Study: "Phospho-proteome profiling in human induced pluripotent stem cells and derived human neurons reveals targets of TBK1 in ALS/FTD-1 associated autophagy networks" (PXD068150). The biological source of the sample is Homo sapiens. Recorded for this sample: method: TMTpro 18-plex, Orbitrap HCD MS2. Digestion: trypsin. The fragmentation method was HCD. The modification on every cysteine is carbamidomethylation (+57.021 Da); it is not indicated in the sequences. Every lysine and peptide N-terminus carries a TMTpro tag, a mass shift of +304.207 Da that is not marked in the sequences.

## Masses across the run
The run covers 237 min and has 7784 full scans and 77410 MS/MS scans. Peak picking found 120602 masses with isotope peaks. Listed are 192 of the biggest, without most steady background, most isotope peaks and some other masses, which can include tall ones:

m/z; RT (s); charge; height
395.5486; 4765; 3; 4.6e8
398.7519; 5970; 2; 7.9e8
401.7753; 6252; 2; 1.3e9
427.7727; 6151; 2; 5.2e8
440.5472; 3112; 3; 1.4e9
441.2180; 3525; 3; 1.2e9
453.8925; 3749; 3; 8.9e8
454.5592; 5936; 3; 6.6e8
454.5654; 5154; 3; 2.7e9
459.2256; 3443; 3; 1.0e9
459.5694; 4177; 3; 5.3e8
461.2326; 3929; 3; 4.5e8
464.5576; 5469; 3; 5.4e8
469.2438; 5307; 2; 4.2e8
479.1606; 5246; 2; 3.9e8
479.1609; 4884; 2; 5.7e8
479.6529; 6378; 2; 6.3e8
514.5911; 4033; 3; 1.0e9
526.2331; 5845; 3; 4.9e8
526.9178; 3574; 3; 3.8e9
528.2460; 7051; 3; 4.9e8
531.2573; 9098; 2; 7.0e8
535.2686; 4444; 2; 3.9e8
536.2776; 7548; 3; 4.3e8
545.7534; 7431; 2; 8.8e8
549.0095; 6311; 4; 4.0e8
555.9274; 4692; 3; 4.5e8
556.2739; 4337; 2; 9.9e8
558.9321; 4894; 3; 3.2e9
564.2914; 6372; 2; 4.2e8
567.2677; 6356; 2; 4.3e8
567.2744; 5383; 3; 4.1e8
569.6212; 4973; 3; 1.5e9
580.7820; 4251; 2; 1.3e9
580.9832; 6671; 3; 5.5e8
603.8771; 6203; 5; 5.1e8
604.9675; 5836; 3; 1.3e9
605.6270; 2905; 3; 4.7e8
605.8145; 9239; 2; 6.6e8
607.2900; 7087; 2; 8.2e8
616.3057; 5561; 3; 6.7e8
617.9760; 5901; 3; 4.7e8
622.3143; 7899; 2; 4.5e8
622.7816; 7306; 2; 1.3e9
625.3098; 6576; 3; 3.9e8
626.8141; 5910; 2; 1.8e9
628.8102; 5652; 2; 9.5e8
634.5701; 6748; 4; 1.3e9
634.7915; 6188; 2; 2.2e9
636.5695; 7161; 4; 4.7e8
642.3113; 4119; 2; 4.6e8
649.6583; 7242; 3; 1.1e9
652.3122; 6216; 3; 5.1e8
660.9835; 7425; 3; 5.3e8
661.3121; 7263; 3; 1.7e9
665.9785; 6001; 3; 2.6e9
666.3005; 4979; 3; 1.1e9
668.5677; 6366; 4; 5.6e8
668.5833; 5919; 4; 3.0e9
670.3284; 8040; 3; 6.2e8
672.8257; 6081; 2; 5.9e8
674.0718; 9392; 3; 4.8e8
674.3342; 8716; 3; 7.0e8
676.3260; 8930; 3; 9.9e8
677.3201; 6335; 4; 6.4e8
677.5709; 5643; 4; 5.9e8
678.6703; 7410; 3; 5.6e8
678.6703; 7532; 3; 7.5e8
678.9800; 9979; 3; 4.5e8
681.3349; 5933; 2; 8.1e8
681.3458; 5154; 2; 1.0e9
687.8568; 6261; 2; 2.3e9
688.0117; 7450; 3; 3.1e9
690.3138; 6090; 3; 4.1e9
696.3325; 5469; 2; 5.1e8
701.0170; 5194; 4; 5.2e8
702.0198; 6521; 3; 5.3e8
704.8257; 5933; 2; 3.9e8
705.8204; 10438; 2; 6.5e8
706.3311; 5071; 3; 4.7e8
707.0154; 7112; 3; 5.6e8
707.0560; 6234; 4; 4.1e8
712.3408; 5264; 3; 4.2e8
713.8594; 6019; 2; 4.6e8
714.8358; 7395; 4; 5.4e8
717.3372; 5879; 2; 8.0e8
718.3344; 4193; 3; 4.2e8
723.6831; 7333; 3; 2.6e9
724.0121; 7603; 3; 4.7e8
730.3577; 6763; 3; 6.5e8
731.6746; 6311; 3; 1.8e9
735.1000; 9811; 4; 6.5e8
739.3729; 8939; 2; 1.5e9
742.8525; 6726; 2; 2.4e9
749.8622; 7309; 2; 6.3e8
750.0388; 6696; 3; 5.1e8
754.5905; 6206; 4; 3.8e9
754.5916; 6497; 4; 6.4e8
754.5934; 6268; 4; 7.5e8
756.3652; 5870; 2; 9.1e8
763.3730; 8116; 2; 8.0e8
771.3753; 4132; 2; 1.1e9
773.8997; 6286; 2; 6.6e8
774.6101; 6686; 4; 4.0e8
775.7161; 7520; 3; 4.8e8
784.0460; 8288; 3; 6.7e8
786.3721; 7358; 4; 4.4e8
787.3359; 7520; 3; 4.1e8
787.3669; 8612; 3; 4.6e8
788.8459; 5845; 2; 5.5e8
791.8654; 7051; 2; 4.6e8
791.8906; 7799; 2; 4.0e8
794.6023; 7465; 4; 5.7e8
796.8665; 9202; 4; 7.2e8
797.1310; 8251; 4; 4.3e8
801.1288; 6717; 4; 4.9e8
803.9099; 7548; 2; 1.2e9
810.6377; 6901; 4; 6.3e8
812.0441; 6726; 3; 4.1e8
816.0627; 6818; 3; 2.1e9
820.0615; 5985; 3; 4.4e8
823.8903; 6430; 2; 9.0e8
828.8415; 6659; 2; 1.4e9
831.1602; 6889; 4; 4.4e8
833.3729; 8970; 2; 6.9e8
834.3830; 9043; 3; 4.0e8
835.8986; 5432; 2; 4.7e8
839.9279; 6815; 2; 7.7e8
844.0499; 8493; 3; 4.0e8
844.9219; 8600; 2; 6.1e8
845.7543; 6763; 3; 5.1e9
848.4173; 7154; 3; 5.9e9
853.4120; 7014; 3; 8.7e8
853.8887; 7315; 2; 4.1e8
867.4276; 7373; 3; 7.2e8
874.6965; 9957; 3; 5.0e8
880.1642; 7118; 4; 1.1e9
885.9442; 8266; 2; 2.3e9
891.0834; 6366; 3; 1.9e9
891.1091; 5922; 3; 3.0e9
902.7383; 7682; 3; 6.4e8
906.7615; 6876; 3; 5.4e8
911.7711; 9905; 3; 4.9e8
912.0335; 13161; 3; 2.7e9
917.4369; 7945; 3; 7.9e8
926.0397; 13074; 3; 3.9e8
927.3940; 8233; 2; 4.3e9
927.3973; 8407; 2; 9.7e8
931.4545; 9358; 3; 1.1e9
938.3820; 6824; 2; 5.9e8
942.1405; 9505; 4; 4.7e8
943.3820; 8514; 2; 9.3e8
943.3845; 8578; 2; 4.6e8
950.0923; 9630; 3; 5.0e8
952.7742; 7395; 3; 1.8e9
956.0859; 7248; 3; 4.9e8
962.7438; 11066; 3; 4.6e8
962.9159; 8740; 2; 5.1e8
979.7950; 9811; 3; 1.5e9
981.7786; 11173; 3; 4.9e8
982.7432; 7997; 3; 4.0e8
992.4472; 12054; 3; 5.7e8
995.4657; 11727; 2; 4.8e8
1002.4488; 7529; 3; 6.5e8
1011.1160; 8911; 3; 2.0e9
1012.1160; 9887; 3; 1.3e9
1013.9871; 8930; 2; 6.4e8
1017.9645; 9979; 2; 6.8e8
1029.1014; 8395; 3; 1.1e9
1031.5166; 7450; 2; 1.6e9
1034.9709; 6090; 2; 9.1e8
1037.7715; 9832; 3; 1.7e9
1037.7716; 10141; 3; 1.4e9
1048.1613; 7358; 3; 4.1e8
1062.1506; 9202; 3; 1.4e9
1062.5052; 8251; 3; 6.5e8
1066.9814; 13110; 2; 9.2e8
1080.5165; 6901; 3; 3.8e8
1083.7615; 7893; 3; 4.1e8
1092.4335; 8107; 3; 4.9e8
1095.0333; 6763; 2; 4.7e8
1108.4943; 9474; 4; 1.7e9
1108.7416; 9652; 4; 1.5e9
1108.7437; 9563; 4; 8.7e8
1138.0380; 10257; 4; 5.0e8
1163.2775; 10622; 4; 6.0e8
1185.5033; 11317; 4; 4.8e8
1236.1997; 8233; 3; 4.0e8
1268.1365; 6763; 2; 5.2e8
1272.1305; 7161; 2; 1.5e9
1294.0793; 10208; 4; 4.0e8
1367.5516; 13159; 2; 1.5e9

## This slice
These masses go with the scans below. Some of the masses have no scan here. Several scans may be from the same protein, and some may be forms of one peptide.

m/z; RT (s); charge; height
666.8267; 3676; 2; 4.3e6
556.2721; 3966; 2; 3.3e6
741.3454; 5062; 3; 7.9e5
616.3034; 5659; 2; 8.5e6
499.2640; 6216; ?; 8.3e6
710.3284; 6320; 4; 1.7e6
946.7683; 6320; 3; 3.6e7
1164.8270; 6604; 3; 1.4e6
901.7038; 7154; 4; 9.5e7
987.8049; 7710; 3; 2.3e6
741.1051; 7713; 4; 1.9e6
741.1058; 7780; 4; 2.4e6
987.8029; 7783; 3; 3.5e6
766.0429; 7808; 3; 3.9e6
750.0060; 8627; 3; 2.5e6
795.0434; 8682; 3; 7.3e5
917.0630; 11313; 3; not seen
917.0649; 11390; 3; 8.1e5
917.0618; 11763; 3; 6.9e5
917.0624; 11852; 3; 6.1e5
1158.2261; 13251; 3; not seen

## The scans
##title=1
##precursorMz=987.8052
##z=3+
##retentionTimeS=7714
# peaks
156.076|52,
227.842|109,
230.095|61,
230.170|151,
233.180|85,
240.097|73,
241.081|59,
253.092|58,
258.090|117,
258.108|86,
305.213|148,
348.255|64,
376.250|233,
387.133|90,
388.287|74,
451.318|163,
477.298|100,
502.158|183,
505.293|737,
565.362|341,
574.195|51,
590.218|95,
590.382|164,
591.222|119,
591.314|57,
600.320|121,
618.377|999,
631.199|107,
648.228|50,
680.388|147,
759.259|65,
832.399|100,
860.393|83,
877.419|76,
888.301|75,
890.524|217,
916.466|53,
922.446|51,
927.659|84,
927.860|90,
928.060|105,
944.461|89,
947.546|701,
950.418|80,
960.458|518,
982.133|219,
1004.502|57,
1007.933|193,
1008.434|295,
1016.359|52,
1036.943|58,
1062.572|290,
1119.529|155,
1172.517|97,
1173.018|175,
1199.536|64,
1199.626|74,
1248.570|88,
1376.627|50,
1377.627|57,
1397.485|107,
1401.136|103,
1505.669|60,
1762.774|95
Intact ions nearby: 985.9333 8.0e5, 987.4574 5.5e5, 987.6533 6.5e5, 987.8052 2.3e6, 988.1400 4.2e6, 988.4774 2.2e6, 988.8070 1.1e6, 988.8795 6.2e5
Top candidate: AEIPCEDEQEQEHN[Deamidated]GPLDNK, probability 0.99
Source protein: SRSF protein kinase 1 (SRPK1, Q96SB4)
Ions assigned: 230.10 PC-CO internal | 240.10 EQ-H2O internal | 253.09 HN[Deamidated] internal | 258.09 PC internal | 258.11 EQ internal | 305.21 intact tag | 348.26 a1 | 376.25 b1 | 387.13 PCE internal | 451.32 y1 | 477.30 a2 | 502.16 PCED internal | 505.29 b2 | 565.36 y2 | 590.38 a3 | 591.31 y8-H2O²⁺ | 600.32 y8²⁺ | 618.38 b3 | 631.20 PCEDE internal | 680.39 y3 | 759.26 PCEDEQ internal | 890.52 y5 | 947.55 y6 | 950.42 b13²⁺ | 982.13 p-NH3³⁺ | 1004.50 b6 | 1007.93 b14²⁺ | 1008.43 b14²⁺ 13C | 1062.57 y7 | 1119.53 b7 | 1172.52 y17²⁺ | 1173.02 y17²⁺ 13C | 1199.63 y8 | 1248.57 b8 | 1376.63 b9 | 1377.63 b9 13C | 1505.67 b10 | 1762.77 b12

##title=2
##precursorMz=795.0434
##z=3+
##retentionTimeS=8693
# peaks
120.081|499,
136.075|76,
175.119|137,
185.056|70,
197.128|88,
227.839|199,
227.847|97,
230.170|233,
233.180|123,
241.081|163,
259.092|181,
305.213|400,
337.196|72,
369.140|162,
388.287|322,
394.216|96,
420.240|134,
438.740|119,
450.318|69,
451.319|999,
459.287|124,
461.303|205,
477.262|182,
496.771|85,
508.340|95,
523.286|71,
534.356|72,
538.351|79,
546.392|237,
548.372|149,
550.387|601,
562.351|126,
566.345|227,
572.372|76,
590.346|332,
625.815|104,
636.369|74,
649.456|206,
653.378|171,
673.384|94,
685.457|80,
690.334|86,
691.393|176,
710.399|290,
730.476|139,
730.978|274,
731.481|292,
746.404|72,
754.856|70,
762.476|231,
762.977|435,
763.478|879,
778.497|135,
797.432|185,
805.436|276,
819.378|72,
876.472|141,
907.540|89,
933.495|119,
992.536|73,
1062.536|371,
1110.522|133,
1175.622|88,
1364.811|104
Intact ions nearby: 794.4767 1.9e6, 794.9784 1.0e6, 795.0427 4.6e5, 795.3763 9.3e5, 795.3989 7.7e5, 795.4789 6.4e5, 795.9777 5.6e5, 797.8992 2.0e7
Top candidate: DGLTNAGELES[Phospho]DSGSDK, probability 0.98
Source protein: Polycomb complex protein BMI-1 (BMI1, P35226)
Ions assigned: 305.21 intact tag | 420.24 b1 | 451.32 y1 | 477.26 b2 | 562.35 a3 | 566.35 y2 | 590.35 b3 | 653.38 y3 | 673.38 b4-H2O | 691.39 b4 | 710.40 y4 | 797.43 y5 | 805.44 b5 | 876.47 b6 | 933.50 b7 | 1062.54 b8 | 1110.52 y8-H3PO4 | 1175.62 b9

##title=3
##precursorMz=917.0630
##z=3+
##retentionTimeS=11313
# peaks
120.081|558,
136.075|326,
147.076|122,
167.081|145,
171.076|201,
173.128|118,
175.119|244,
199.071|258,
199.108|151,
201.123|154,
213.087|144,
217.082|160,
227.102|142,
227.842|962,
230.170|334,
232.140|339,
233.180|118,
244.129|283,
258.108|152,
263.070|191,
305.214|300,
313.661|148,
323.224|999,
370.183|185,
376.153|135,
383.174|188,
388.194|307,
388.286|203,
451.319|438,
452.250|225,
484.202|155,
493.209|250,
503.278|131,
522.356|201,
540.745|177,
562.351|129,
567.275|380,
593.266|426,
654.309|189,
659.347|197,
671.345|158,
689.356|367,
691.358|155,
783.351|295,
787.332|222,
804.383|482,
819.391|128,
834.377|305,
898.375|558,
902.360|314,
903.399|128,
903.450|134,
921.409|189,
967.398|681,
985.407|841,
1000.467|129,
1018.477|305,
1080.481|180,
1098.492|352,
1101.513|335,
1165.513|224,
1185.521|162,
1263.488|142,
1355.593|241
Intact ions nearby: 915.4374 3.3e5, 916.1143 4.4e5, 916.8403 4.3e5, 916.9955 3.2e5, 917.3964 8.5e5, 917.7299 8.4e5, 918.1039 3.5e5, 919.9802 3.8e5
Top candidate: M[Oxidation]DSEDSISSTIM[Oxidation]DVDSTISS[Phospho]GR, probability 0.50 or M[Oxidation]DSEDSISSTIM[Oxidation]DVDSTIS[Phospho]SGR, probability 0.45
The fragments leave the site open.
Source protein: Zinc finger protein AEBP2 (AEBP2, Q6ZN18)
Ions assigned under the best match: 173.13 SI-CO internal | 175.12 y1 | 199.07 SE-H2O internal | 201.12 SI internal | 217.08 SE internal | 232.14 y2 | 263.07 M[Oxidation]D internal | 305.21 intact tag | 376.15 IM[Oxidation]D internal | 388.19 y4-H3PO4 | 452.25 b1 | 503.28 b2-CH4SO | 567.28 b2 | 654.31 b3 | 689.36 y7-H3PO4 | 783.35 b4 | 787.33 y7 | 804.38 y8-H3PO4 | 834.38 b5-CH4SO | 898.38 b5 | 902.36 y8 | 903.45 y9-H3PO4 | 921.41 b6-CH4SO | 967.40 b6-H2O | 985.41 b6 | 1018.48 y10-H3PO4 | 1080.48 b7-H2O | 1098.49 b7 | 1165.51 y11-H3PO4 | 1185.52 b8 | 1263.49 y11 | 1355.59 b10-H2O

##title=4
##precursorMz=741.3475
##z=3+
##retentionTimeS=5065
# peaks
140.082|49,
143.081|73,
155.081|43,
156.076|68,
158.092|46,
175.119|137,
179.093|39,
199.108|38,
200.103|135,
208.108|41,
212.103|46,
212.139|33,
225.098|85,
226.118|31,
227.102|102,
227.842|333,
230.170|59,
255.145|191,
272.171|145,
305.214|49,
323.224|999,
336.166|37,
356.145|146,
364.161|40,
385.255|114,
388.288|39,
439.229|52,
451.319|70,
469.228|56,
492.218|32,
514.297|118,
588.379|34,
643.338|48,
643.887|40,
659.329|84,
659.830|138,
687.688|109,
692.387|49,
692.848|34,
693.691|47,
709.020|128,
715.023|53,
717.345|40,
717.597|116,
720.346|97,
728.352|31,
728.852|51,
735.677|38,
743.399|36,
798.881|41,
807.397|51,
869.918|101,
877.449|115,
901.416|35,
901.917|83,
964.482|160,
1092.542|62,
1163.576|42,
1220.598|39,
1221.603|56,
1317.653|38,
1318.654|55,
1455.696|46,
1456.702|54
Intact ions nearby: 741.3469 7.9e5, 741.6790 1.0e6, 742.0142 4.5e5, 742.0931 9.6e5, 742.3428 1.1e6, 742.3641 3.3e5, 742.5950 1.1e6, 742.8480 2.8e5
Top candidate: AAGM[Oxidation]SS[Phospho]PGAQSHPEELPR, probability 0.75 or AAGM[Oxidation]S[Phospho]SPGAQSHPEELPR, probability 0.25
The fragments leave the site open.
Source protein: Unconventional myosin-IXb (MYO9B, Q13459)
Ions assigned under the best match: 158.09 y1-NH3 | 175.12 y1 | 226.12 PGA internal | 255.15 y2-NH3 | 272.17 y2 | 305.21 intact tag | 356.15 PEE internal | 364.16 HPE internal | 385.26 y3 | 439.23 y7²⁺ | 469.23 PEEL internal | 514.30 y4 | 643.34 y5 | 659.33 y12²⁺ | 807.40 b6-H3PO4 | 877.45 y7 | 964.48 y8 | 1092.54 y9 | 1163.58 y10 | 1220.60 y11 | 1221.60 y11 13C | 1317.65 y12 | 1318.65 y12 13C

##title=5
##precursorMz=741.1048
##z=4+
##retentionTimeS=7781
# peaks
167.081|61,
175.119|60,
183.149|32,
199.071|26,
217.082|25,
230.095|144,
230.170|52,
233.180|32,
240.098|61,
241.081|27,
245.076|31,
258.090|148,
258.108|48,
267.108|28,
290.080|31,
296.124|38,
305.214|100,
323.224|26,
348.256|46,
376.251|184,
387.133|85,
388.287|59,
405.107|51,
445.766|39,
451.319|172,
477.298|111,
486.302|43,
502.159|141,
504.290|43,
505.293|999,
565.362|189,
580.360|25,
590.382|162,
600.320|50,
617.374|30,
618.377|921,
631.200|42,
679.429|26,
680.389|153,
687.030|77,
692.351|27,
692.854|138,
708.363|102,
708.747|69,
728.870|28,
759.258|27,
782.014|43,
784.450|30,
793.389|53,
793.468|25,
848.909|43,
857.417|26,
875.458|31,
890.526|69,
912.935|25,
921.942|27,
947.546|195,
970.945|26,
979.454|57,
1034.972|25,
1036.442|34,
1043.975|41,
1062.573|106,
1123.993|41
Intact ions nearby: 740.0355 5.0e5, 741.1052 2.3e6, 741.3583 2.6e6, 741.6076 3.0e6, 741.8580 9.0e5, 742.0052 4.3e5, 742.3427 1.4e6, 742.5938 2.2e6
Same neutral mass as scan 1, at another charge. The peaks in common include that scan's b3, y1, y2, y3, y5, y6, y7 and y8²⁺.
Top candidate: AEIPCEDEQEQEHN[Deamidated]GPLDNK, probability 0.99
Source protein: SRSF protein kinase 1 (SRPK1, Q96SB4)
Ions assigned: 217.08 ED-CO internal | 230.10 PC-CO internal | 240.10 EQ-H2O internal | 245.08 ED internal | 258.09 PC internal | 258.11 EQ internal | 267.11 EH internal | 290.08 CE internal | 305.21 intact tag | 348.26 a1 | 376.25 b1 | 387.13 PCE internal | 405.11 CED internal | 445.77 y5²⁺ | 451.32 y1 | 477.30 a2 | 502.16 PCED internal | 505.29 b2 | 565.36 y2 | 590.38 a3 | 600.32 y8²⁺ | 618.38 b3 | 631.20 PCEDE internal | 680.39 y3 | 728.87 y10²⁺ | 759.26 PCEDEQ internal | 782.01 y17³⁺ | 793.39 y11²⁺ | 793.47 y4 | 848.91 y12-NH3²⁺ | 857.42 y12²⁺ | 875.46 b5 | 890.53 y5 | 912.94 y13-H2O²⁺ | 921.94 y13²⁺ | 947.55 y6 | 970.95 y14-NH3²⁺ | 979.45 y14²⁺ | 1034.97 y15-H2O²⁺ | 1036.44 b15²⁺ | 1043.98 y15²⁺ | 1062.57 y7 | 1123.99 y16²⁺

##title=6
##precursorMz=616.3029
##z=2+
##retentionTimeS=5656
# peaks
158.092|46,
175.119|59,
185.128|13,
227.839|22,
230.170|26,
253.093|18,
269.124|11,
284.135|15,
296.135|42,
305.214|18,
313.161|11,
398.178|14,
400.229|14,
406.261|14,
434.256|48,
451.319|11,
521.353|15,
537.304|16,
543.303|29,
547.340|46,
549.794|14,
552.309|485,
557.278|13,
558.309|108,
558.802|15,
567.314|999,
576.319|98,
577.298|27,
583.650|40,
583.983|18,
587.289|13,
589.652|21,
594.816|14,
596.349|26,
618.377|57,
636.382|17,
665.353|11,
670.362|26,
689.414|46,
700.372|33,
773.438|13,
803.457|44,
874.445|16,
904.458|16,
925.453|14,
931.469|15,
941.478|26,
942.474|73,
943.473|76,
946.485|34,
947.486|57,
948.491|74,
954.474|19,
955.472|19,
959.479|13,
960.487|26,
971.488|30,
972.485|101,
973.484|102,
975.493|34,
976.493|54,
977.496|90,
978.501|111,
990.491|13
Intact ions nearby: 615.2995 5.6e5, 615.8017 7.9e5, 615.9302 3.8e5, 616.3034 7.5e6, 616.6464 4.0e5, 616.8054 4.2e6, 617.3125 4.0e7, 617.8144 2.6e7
Top candidate: ELAANSS[Phospho]R, probability 0.60 or ELAANS[Phospho]SR, probability 0.40
The fragments leave the site open.
Source protein: C2 domain-containing protein 3 (C2CD3, Q4AC94)
Ions assigned under the best match: 158.09 y1-NH3 | 175.12 y1 | 305.21 intact tag | 406.26 a1 | 434.26 b1 | 547.34 b2 | 567.31 p-H3PO4²⁺ | 587.29 y6-H3PO4 | 618.38 b3 | 689.41 b4 | 700.37 y7-H3PO4 | 803.46 b5

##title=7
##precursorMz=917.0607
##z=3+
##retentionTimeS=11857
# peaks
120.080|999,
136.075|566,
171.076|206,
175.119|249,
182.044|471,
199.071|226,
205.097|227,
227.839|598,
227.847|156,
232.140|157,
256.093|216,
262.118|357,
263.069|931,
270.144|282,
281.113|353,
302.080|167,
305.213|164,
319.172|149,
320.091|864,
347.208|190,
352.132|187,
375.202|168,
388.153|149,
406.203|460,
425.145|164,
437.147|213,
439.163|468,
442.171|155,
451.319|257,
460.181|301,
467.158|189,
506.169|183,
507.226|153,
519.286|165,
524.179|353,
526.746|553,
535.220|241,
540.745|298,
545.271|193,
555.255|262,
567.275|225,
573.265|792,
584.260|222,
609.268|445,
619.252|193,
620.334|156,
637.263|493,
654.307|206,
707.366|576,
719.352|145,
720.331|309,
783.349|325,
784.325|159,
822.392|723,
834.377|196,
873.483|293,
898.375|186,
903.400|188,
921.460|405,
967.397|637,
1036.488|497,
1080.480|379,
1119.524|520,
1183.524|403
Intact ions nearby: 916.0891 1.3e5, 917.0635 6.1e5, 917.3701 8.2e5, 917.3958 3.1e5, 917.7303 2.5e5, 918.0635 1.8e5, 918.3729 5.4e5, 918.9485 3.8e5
Top candidate: M[Oxidation]DSEDS[Phospho]ISSTIM[Oxidation]DVDSTISSGR, probability 0.95
Source protein: Zinc finger protein AEBP2 (AEBP2, Q6ZN18)
Ions assigned: 175.12 y1 | 232.14 y2 | 305.21 intact tag | 319.17 y3 | 406.20 y4 | 519.29 y5 | 567.28 b2 | 620.33 y6 | 654.31 b3 | 707.37 y7 | 719.35 b4-CH4SO | 783.35 b4 | 822.39 y8 | 834.38 b5-CH4SO | 898.38 b5 | 921.46 y9 | 967.40 b6-H3PO4 | 1036.49 y10 | 1080.48 b7-H3PO4 | 1119.52 y11-CH4SO | 1183.52 y11

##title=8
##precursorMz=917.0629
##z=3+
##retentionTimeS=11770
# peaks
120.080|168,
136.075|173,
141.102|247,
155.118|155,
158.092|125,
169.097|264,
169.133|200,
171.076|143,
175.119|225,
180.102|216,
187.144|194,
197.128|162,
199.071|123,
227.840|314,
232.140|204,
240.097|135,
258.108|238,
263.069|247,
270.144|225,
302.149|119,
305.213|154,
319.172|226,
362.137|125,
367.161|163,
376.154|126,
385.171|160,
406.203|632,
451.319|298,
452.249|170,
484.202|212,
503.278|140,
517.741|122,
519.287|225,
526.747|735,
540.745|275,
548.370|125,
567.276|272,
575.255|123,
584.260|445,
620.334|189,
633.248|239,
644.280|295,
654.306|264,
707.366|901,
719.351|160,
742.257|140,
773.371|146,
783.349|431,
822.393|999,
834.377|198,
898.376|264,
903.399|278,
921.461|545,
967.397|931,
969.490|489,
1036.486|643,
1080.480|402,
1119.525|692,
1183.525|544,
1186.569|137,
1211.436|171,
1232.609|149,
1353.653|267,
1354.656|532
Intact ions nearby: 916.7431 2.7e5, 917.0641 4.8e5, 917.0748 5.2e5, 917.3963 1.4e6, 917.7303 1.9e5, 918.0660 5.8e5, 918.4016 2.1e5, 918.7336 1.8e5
The same precursor as scan 7. Recurring here: scan 7's y4, y5, y6, y7, y8, y9, y10 and y11.
Top candidate: M[Oxidation]DSEDS[Phospho]ISSTIM[Oxidation]DVDSTISSGR, probability 0.99
Source protein: Zinc finger protein AEBP2 (AEBP2, Q6ZN18)
Ions assigned: 158.09 y1-NH3 | 175.12 y1 | 232.14 y2 | 263.07 M[Oxidation]D internal | 302.15 y3-NH3 | 305.21 intact tag | 319.17 y3 | 362.14 M[Oxidation]DV internal | 376.15 IM[Oxidation]D internal | 406.20 y4 | 452.25 b1 | 503.28 b2-CH4SO | 519.29 y5 | 567.28 b2 | 620.33 y6 | 654.31 b3 | 707.37 y7 | 719.35 b4-CH4SO | 783.35 b4 | 822.39 y8 | 834.38 b5-CH4SO | 898.38 b5 | 921.46 y9 | 967.40 b6-H3PO4 | 1036.49 y10 | 1080.48 b7-H3PO4 | 1119.53 y11-CH4SO | 1183.53 y11 | 1232.61 y12-CH4SO

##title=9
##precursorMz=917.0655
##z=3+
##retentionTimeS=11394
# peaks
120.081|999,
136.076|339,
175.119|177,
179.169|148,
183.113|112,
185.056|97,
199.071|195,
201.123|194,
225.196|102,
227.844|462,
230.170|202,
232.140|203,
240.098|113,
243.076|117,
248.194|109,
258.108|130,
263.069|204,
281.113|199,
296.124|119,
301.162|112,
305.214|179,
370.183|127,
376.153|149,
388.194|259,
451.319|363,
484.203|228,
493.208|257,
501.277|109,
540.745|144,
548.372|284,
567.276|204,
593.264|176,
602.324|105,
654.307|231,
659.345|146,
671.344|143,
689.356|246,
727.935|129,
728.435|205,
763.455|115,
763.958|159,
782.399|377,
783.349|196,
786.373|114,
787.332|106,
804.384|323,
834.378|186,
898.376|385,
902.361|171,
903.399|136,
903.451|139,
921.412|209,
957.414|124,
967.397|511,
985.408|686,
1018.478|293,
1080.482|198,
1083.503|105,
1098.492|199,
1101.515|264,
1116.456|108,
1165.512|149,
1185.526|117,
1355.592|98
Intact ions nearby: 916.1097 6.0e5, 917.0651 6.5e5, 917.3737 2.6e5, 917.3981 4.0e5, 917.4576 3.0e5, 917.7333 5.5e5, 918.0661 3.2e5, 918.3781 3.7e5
Same precursor as scan 8, but 6 min earlier. A modification may sit on another residue here, which would move the fragments between the two sites. Recurring here: scan 8's b2, b3, b4, b5, y1 and y2.
Top candidate: M[Oxidation]DSEDSISSTIM[Oxidation]DVDSTISS[Phospho]GR, probability 0.90 or M[Oxidation]DSEDSISSTIM[Oxidation]DVDSTIS[Phospho]SGR, probability 0.05
The fragments leave the site open.
Source protein: Zinc finger protein AEBP2 (AEBP2, Q6ZN18)
Ions assigned under the best match: 175.12 y1 | 232.14 y2 | 301.16 y3-H3PO4 | 305.21 intact tag | 376.15 IM[Oxidation]D internal | 388.19 y4-H3PO4 | 501.28 y5-H3PO4 | 567.28 b2 | 602.32 y6-H3PO4 | 654.31 b3 | 689.36 y7-H3PO4 | 783.35 b4 | 787.33 y7 | 804.38 y8-H3PO4 | 834.38 b5-CH4SO | 898.38 b5 | 902.36 y8 | 903.45 y9-H3PO4 | 921.41 b6-CH4SO | 957.41 a6 | 967.40 b6-H2O | 985.41 b6 | 1018.48 y10-H3PO4 | 1080.48 b7-H2O | 1098.49 b7 | 1116.46 y10 | 1165.51 y11-H3PO4 | 1185.53 b8 | 1355.59 b10-H2O

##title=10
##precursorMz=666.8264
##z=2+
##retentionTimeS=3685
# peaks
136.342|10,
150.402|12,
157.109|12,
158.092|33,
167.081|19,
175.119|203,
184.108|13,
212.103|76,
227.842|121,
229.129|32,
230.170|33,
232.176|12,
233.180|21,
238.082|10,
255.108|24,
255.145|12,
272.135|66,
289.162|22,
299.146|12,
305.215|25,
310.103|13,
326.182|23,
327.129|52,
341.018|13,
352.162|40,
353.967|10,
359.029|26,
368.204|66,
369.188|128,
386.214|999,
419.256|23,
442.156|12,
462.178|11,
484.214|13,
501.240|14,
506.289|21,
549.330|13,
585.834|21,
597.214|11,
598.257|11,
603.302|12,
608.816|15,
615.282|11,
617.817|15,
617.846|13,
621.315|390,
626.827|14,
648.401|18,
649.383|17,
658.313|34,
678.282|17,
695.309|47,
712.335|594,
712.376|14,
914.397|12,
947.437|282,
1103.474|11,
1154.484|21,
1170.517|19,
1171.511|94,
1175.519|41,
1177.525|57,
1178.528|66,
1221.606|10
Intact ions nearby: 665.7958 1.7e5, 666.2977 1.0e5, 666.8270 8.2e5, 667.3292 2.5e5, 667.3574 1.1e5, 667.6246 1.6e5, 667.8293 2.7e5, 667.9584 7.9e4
Top candidate: NSDPNDPNR, probability 0.99
Source protein: SRSF protein kinase 1 (SRPK1, Q96SB4)
Ions assigned: 157.11 y1-H2O | 158.09 y1-NH3 | 175.12 y1 | 184.11 PN-CO internal | 212.10 PN internal | 272.14 y2-NH3 | 289.16 y2 | 305.22 intact tag | 327.13 DPN internal | 368.20 y3-H2O | 369.19 y3-NH3 | 386.21 y3 | 419.26 b1 | 442.16 DPND internal | 484.21 y4-NH3 | 501.24 y4 | 506.29 b2 | 598.26 y5-NH3 | 603.30 b3-H2O | 615.28 y5 | 621.32 b3 | 658.31 p-NH3²⁺ | 695.31 y6-NH3 | 712.34 y6 | 914.40 y8 | 947.44 b6

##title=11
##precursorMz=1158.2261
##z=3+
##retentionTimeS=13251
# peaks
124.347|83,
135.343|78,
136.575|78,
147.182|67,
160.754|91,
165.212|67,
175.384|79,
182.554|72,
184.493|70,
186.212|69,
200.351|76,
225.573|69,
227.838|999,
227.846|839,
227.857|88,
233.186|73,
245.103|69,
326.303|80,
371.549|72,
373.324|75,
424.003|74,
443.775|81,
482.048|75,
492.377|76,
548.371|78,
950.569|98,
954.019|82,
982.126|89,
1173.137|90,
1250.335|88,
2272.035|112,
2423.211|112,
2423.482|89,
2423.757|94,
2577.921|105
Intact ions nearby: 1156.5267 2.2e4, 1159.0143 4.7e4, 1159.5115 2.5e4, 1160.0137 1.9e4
Top candidate: unassigned

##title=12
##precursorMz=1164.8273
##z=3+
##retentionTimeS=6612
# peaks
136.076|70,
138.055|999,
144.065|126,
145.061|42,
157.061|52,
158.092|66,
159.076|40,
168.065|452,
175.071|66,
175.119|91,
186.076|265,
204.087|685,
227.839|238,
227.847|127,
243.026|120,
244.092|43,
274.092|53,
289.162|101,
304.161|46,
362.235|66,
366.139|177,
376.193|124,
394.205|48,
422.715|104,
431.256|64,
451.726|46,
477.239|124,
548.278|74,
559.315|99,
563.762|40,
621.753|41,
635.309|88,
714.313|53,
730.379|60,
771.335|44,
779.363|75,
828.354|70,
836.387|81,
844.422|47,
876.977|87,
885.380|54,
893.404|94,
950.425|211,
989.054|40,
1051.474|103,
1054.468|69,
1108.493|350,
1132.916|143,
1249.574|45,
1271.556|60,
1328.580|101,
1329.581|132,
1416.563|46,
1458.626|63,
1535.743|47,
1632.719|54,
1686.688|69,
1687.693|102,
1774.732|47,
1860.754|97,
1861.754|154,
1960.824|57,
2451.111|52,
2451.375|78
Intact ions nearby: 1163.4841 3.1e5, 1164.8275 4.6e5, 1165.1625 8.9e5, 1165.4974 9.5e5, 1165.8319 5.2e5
Top candidate: GS[Phospho]QGGGGGGSSSSSVVSSGGDEGYGTGGGGSSATSGGR, probability 0.99
Source protein: Zinc finger protein AEBP2 (AEBP2, Q6ZN18)
Ions assigned: 136.08 immonium Y | 158.09 y1-NH3 | 175.12 y1 | 289.16 y3 | 362.24 b1 | 376.19 y4 | 431.26 b2-H3PO4 | 477.24 y5 | 548.28 y6 | 559.32 b3-H3PO4 | 635.31 y7 | 714.31 b4 | 730.38 b6-H3PO4 | 771.34 b5 | 779.36 y9 | 828.35 b6 | 836.39 y10 | 844.42 b8-H3PO4 | 885.38 b7 | 893.40 y11 | 950.43 y12 | 1051.47 y13 | 1108.49 y14 | 1249.57 b13-H3PO4 | 1271.56 y15 | 1328.58 y16 | 1329.58 y16 13C | 1416.56 b14-H2O | 1632.72 b16 | 1686.69 y20 | 1687.69 y20 13C | 1860.75 y22 | 1861.75 y22 13C

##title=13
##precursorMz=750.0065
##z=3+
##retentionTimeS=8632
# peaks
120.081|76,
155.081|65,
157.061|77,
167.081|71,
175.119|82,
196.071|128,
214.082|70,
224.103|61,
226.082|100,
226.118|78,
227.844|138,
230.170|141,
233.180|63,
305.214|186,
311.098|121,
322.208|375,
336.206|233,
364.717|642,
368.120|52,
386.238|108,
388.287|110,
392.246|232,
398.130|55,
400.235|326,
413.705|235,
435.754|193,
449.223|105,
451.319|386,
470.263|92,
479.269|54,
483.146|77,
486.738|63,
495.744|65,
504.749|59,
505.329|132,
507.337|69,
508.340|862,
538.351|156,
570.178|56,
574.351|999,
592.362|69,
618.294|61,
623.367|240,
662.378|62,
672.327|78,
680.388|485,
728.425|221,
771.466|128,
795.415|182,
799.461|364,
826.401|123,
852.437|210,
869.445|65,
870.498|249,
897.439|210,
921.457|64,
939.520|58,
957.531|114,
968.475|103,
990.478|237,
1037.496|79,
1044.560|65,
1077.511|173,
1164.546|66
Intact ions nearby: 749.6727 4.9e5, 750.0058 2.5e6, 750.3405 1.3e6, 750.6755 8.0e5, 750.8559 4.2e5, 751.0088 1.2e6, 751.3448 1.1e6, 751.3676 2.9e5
Top candidate: SLS[Phospho]PGAASSSS[Phospho]GDGDGK, probability 0.80 or SLS[Phospho]PGAASSS[Phospho]SGDGDGK, probability 0.15
The fragments leave the site open.
Source protein: Zinc finger protein AEBP2 (AEBP2, Q6ZN18)
Ions assigned under the best match: 155.08 PG internal | 226.12 PGA internal | 305.21 intact tag | 392.25 b1 | 451.32 y1 | 504.75 y8-H3PO4²⁺ | 505.33 b2 | 508.34 y2 | 574.35 b3-H3PO4 | 623.37 y3 | 662.38 y4-H2O | 672.33 b3 | 680.39 y4 | 728.43 b5-H3PO4 | 795.42 y5 | 799.46 b6-H3PO4 | 826.40 b5 | 852.44 y6 | 869.45 a6 | 870.50 b7-H3PO4 | 897.44 b6 | 921.46 y7-H3PO4 | 957.53 b8-H3PO4 | 968.48 b7 | 1037.50 b8-H2O | 1044.56 b9-H3PO4

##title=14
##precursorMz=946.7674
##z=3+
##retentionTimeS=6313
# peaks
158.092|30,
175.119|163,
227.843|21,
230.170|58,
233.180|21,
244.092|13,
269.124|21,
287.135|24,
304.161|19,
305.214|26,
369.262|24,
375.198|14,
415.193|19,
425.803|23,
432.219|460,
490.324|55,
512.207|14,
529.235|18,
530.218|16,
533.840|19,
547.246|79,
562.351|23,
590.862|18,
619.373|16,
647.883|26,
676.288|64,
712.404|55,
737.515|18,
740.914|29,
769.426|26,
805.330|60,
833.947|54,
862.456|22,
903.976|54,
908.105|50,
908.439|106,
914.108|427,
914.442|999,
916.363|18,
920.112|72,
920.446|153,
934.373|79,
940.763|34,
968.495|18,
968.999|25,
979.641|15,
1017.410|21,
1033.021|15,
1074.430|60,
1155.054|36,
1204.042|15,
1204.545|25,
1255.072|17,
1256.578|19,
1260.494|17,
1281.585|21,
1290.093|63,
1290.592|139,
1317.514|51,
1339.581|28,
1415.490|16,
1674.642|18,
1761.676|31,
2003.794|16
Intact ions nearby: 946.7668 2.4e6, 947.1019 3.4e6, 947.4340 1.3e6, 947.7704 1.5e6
Top candidate: KLESGGGGEGGEGT[Phospho]EEEDGAER, probability 0.99
Source protein: Protein arginine N-methyltransferase 6 (PRMT6, Q96LA8)
Ions assigned: 158.09 y1-NH3 | 175.12 y1 | 244.09 GGE internal | 287.14 y2-NH3 | 304.16 y2 | 305.21 intact tag | 369.26 b1²⁺ | 375.20 y3 | 415.19 y4-NH3 | 425.80 b2²⁺ | 432.22 y4 | 490.32 b3²⁺ | 529.24 y5-H2O | 530.22 y5-NH3 | 533.84 b4²⁺ | 547.25 y5 | 562.35 b5²⁺ | 590.86 b6²⁺ | 619.37 b7²⁺ | 647.88 b8²⁺ | 676.29 y6 | 712.40 b9²⁺ | 737.52 b1 | 740.91 b10²⁺ | 769.43 b11²⁺ | 805.33 y7 | 833.95 b12²⁺ | 862.46 b13²⁺ | 903.98 b14-H3PO4²⁺ | 914.11 p-H3PO4³⁺ | 914.44 p-H3PO4³⁺ 13C | 916.36 y8-H2O | 934.37 y8 | 940.76 p-H2O³⁺ | 968.50 b15-H3PO4²⁺ | 969.00 b15-H3PO4²⁺ 13C | 979.64 b3 | 1017.41 y9-H3PO4 | 1033.02 b16-H3PO4²⁺ | 1074.43 y10-H3PO4 | 1155.05 b18-H3PO4²⁺ | 1204.04 b18²⁺ | 1204.55 b18²⁺ 13C | 1260.49 y12-H3PO4 | 1317.51 y13-H3PO4 | 1415.49 y13 | 1674.64 y18-H3PO4 | 1761.68 y19-H3PO4 | 2003.79 y21-H3PO4

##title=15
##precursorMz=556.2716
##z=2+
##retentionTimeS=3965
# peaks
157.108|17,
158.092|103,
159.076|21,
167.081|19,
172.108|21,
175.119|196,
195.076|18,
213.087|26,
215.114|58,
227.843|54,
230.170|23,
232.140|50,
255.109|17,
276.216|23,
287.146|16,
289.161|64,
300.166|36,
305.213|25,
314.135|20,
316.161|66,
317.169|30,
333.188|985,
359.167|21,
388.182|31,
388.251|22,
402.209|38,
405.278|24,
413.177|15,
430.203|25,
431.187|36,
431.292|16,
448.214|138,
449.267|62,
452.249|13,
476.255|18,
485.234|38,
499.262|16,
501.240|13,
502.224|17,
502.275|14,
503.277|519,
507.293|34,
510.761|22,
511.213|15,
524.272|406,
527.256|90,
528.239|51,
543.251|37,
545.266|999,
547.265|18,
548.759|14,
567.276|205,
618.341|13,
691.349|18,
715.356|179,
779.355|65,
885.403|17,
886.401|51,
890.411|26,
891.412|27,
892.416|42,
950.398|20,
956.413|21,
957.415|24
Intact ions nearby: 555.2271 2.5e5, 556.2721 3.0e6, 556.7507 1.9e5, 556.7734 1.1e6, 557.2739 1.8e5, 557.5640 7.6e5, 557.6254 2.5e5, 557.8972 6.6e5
Top candidate: M[Oxidation]DPN[Deamidated]TGR, probability 0.99
Source protein: Isoform 3 of Heterogeneous nuclear ribonucleoprotein A/B (HNRNPAB, Q99729-3) (or a close relative)
Ions assigned: 157.11 y1-H2O | 158.09 y1-NH3 | 159.08 TG internal | 175.12 y1 | 213.09 DP internal | 215.11 y2-NH3 | 232.14 y2 | 305.21 intact tag | 314.14 PN[Deamidated]T internal | 316.16 y3-NH3 | 333.19 y3 | 430.20 y4-H2O | 431.19 y4-NH3 | 448.21 y4 | 452.25 b1 | 503.28 b2-CH4SO | 524.27 p-CH4SO²⁺ | 527.26 y5-H2O | 528.24 y5-NH3 | 545.27 y5 | 547.27 p-H2O²⁺ | 567.28 b2 | 715.36 b4-CH4SO | 779.36 b4

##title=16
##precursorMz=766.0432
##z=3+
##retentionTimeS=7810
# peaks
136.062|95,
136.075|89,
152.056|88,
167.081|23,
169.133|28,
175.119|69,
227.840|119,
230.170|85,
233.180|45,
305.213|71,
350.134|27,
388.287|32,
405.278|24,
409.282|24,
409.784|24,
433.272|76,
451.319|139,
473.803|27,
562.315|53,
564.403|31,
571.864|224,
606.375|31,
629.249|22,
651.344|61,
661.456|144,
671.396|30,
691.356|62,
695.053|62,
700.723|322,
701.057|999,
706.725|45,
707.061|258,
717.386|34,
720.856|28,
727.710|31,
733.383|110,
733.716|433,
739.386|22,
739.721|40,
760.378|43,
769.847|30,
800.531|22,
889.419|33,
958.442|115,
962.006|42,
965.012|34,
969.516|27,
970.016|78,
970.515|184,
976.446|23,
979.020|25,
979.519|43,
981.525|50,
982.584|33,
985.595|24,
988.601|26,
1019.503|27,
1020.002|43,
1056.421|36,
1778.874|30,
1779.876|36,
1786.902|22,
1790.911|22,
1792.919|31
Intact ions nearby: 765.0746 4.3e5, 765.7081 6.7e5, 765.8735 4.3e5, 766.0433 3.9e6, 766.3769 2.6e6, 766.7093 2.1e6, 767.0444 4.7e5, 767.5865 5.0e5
Top candidate: QEES[Phospho]ES[Phospho]PVERPLK, probability 0.99
Source protein: SRSF protein kinase 1 (SRPK1, Q96SB4)
Ions assigned: 305.21 intact tag | 405.28 a1 | 409.28 y4²⁺ | 409.78 y4²⁺ 13C | 433.27 b1 | 451.32 y1 | 473.80 y5²⁺ | 562.32 b2 | 564.40 y2 | 571.86 y7²⁺ | 606.38 y8-H3PO4²⁺ | 661.46 y3 | 691.36 b3 | 733.38 p-H3PO4³⁺ | 800.53 y4-NH3 | 889.42 b5-H3PO4 | 1056.42 b6-H3PO4

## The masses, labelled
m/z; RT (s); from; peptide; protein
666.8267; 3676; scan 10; NSDPNDPNR; SRPK1
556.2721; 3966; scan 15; M[Oxidation]DPN[Deamidated]TGR; HNRNPAB (or a close relative)
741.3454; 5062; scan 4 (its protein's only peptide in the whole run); AAGM[Oxidation]SS[Phospho]PGAQSHPEELPR (site uncertain); MYO9B (rests on one peptide)
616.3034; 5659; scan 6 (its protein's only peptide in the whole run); ELAANSS[Phospho]R (site uncertain); C2CD3 (rests on one peptide)
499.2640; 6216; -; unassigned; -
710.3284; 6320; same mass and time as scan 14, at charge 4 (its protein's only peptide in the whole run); KLESGGGGEGGEGT[Phospho]EEEDGAER; PRMT6 (rests on one peptide)
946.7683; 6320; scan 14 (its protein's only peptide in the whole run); KLESGGGGEGGEGT[Phospho]EEEDGAER; PRMT6 (rests on one peptide)
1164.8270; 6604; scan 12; GS[Phospho]QGGGGGGSSSSSVVSSGGDEGYGTGGGGSSATSGGR; AEBP2
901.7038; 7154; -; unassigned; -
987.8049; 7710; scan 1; AEIPCEDEQEQEHN[Deamidated]GPLDNK; SRPK1
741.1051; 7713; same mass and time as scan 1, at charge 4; AEIPCEDEQEQEHN[Deamidated]GPLDNK; SRPK1
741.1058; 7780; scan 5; AEIPCEDEQEQEHN[Deamidated]GPLDNK; SRPK1
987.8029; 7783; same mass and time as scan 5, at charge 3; AEIPCEDEQEQEHN[Deamidated]GPLDNK; SRPK1
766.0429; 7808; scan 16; QEES[Phospho]ES[Phospho]PVERPLK; SRPK1
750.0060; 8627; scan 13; SLS[Phospho]PGAASSSS[Phospho]GDGDGK (site uncertain); AEBP2
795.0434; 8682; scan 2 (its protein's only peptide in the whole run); DGLTNAGELES[Phospho]DSGSDK; BMI1 (rests on one peptide)
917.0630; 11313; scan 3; M[Oxidation]DSEDSISSTIM[Oxidation]DVDSTISS[Phospho]GR (site uncertain); AEBP2
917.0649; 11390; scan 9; M[Oxidation]DSEDSISSTIM[Oxidation]DVDSTISS[Phospho]GR (site uncertain); AEBP2
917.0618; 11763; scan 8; M[Oxidation]DSEDS[Phospho]ISSTIM[Oxidation]DVDSTISSGR; AEBP2
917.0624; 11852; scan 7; M[Oxidation]DSEDS[Phospho]ISSTIM[Oxidation]DVDSTISSGR; AEBP2
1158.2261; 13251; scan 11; unassigned; -

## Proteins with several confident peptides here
- Scans 1, 5, 10 and 16: 3 peptides of SRSF protein kinase 1 (SRPK1, Q96SB4). These scans cover residues 133-141, 306-318 and 451-470 of its 655 residues.
- Scans 3, 7, 8, 9, 12 and 13: 3 peptides of Zinc finger protein AEBP2 (AEBP2, Q6ZN18). These scans cover residues 139-155, 166-203 and 219-240 of its 517 residues.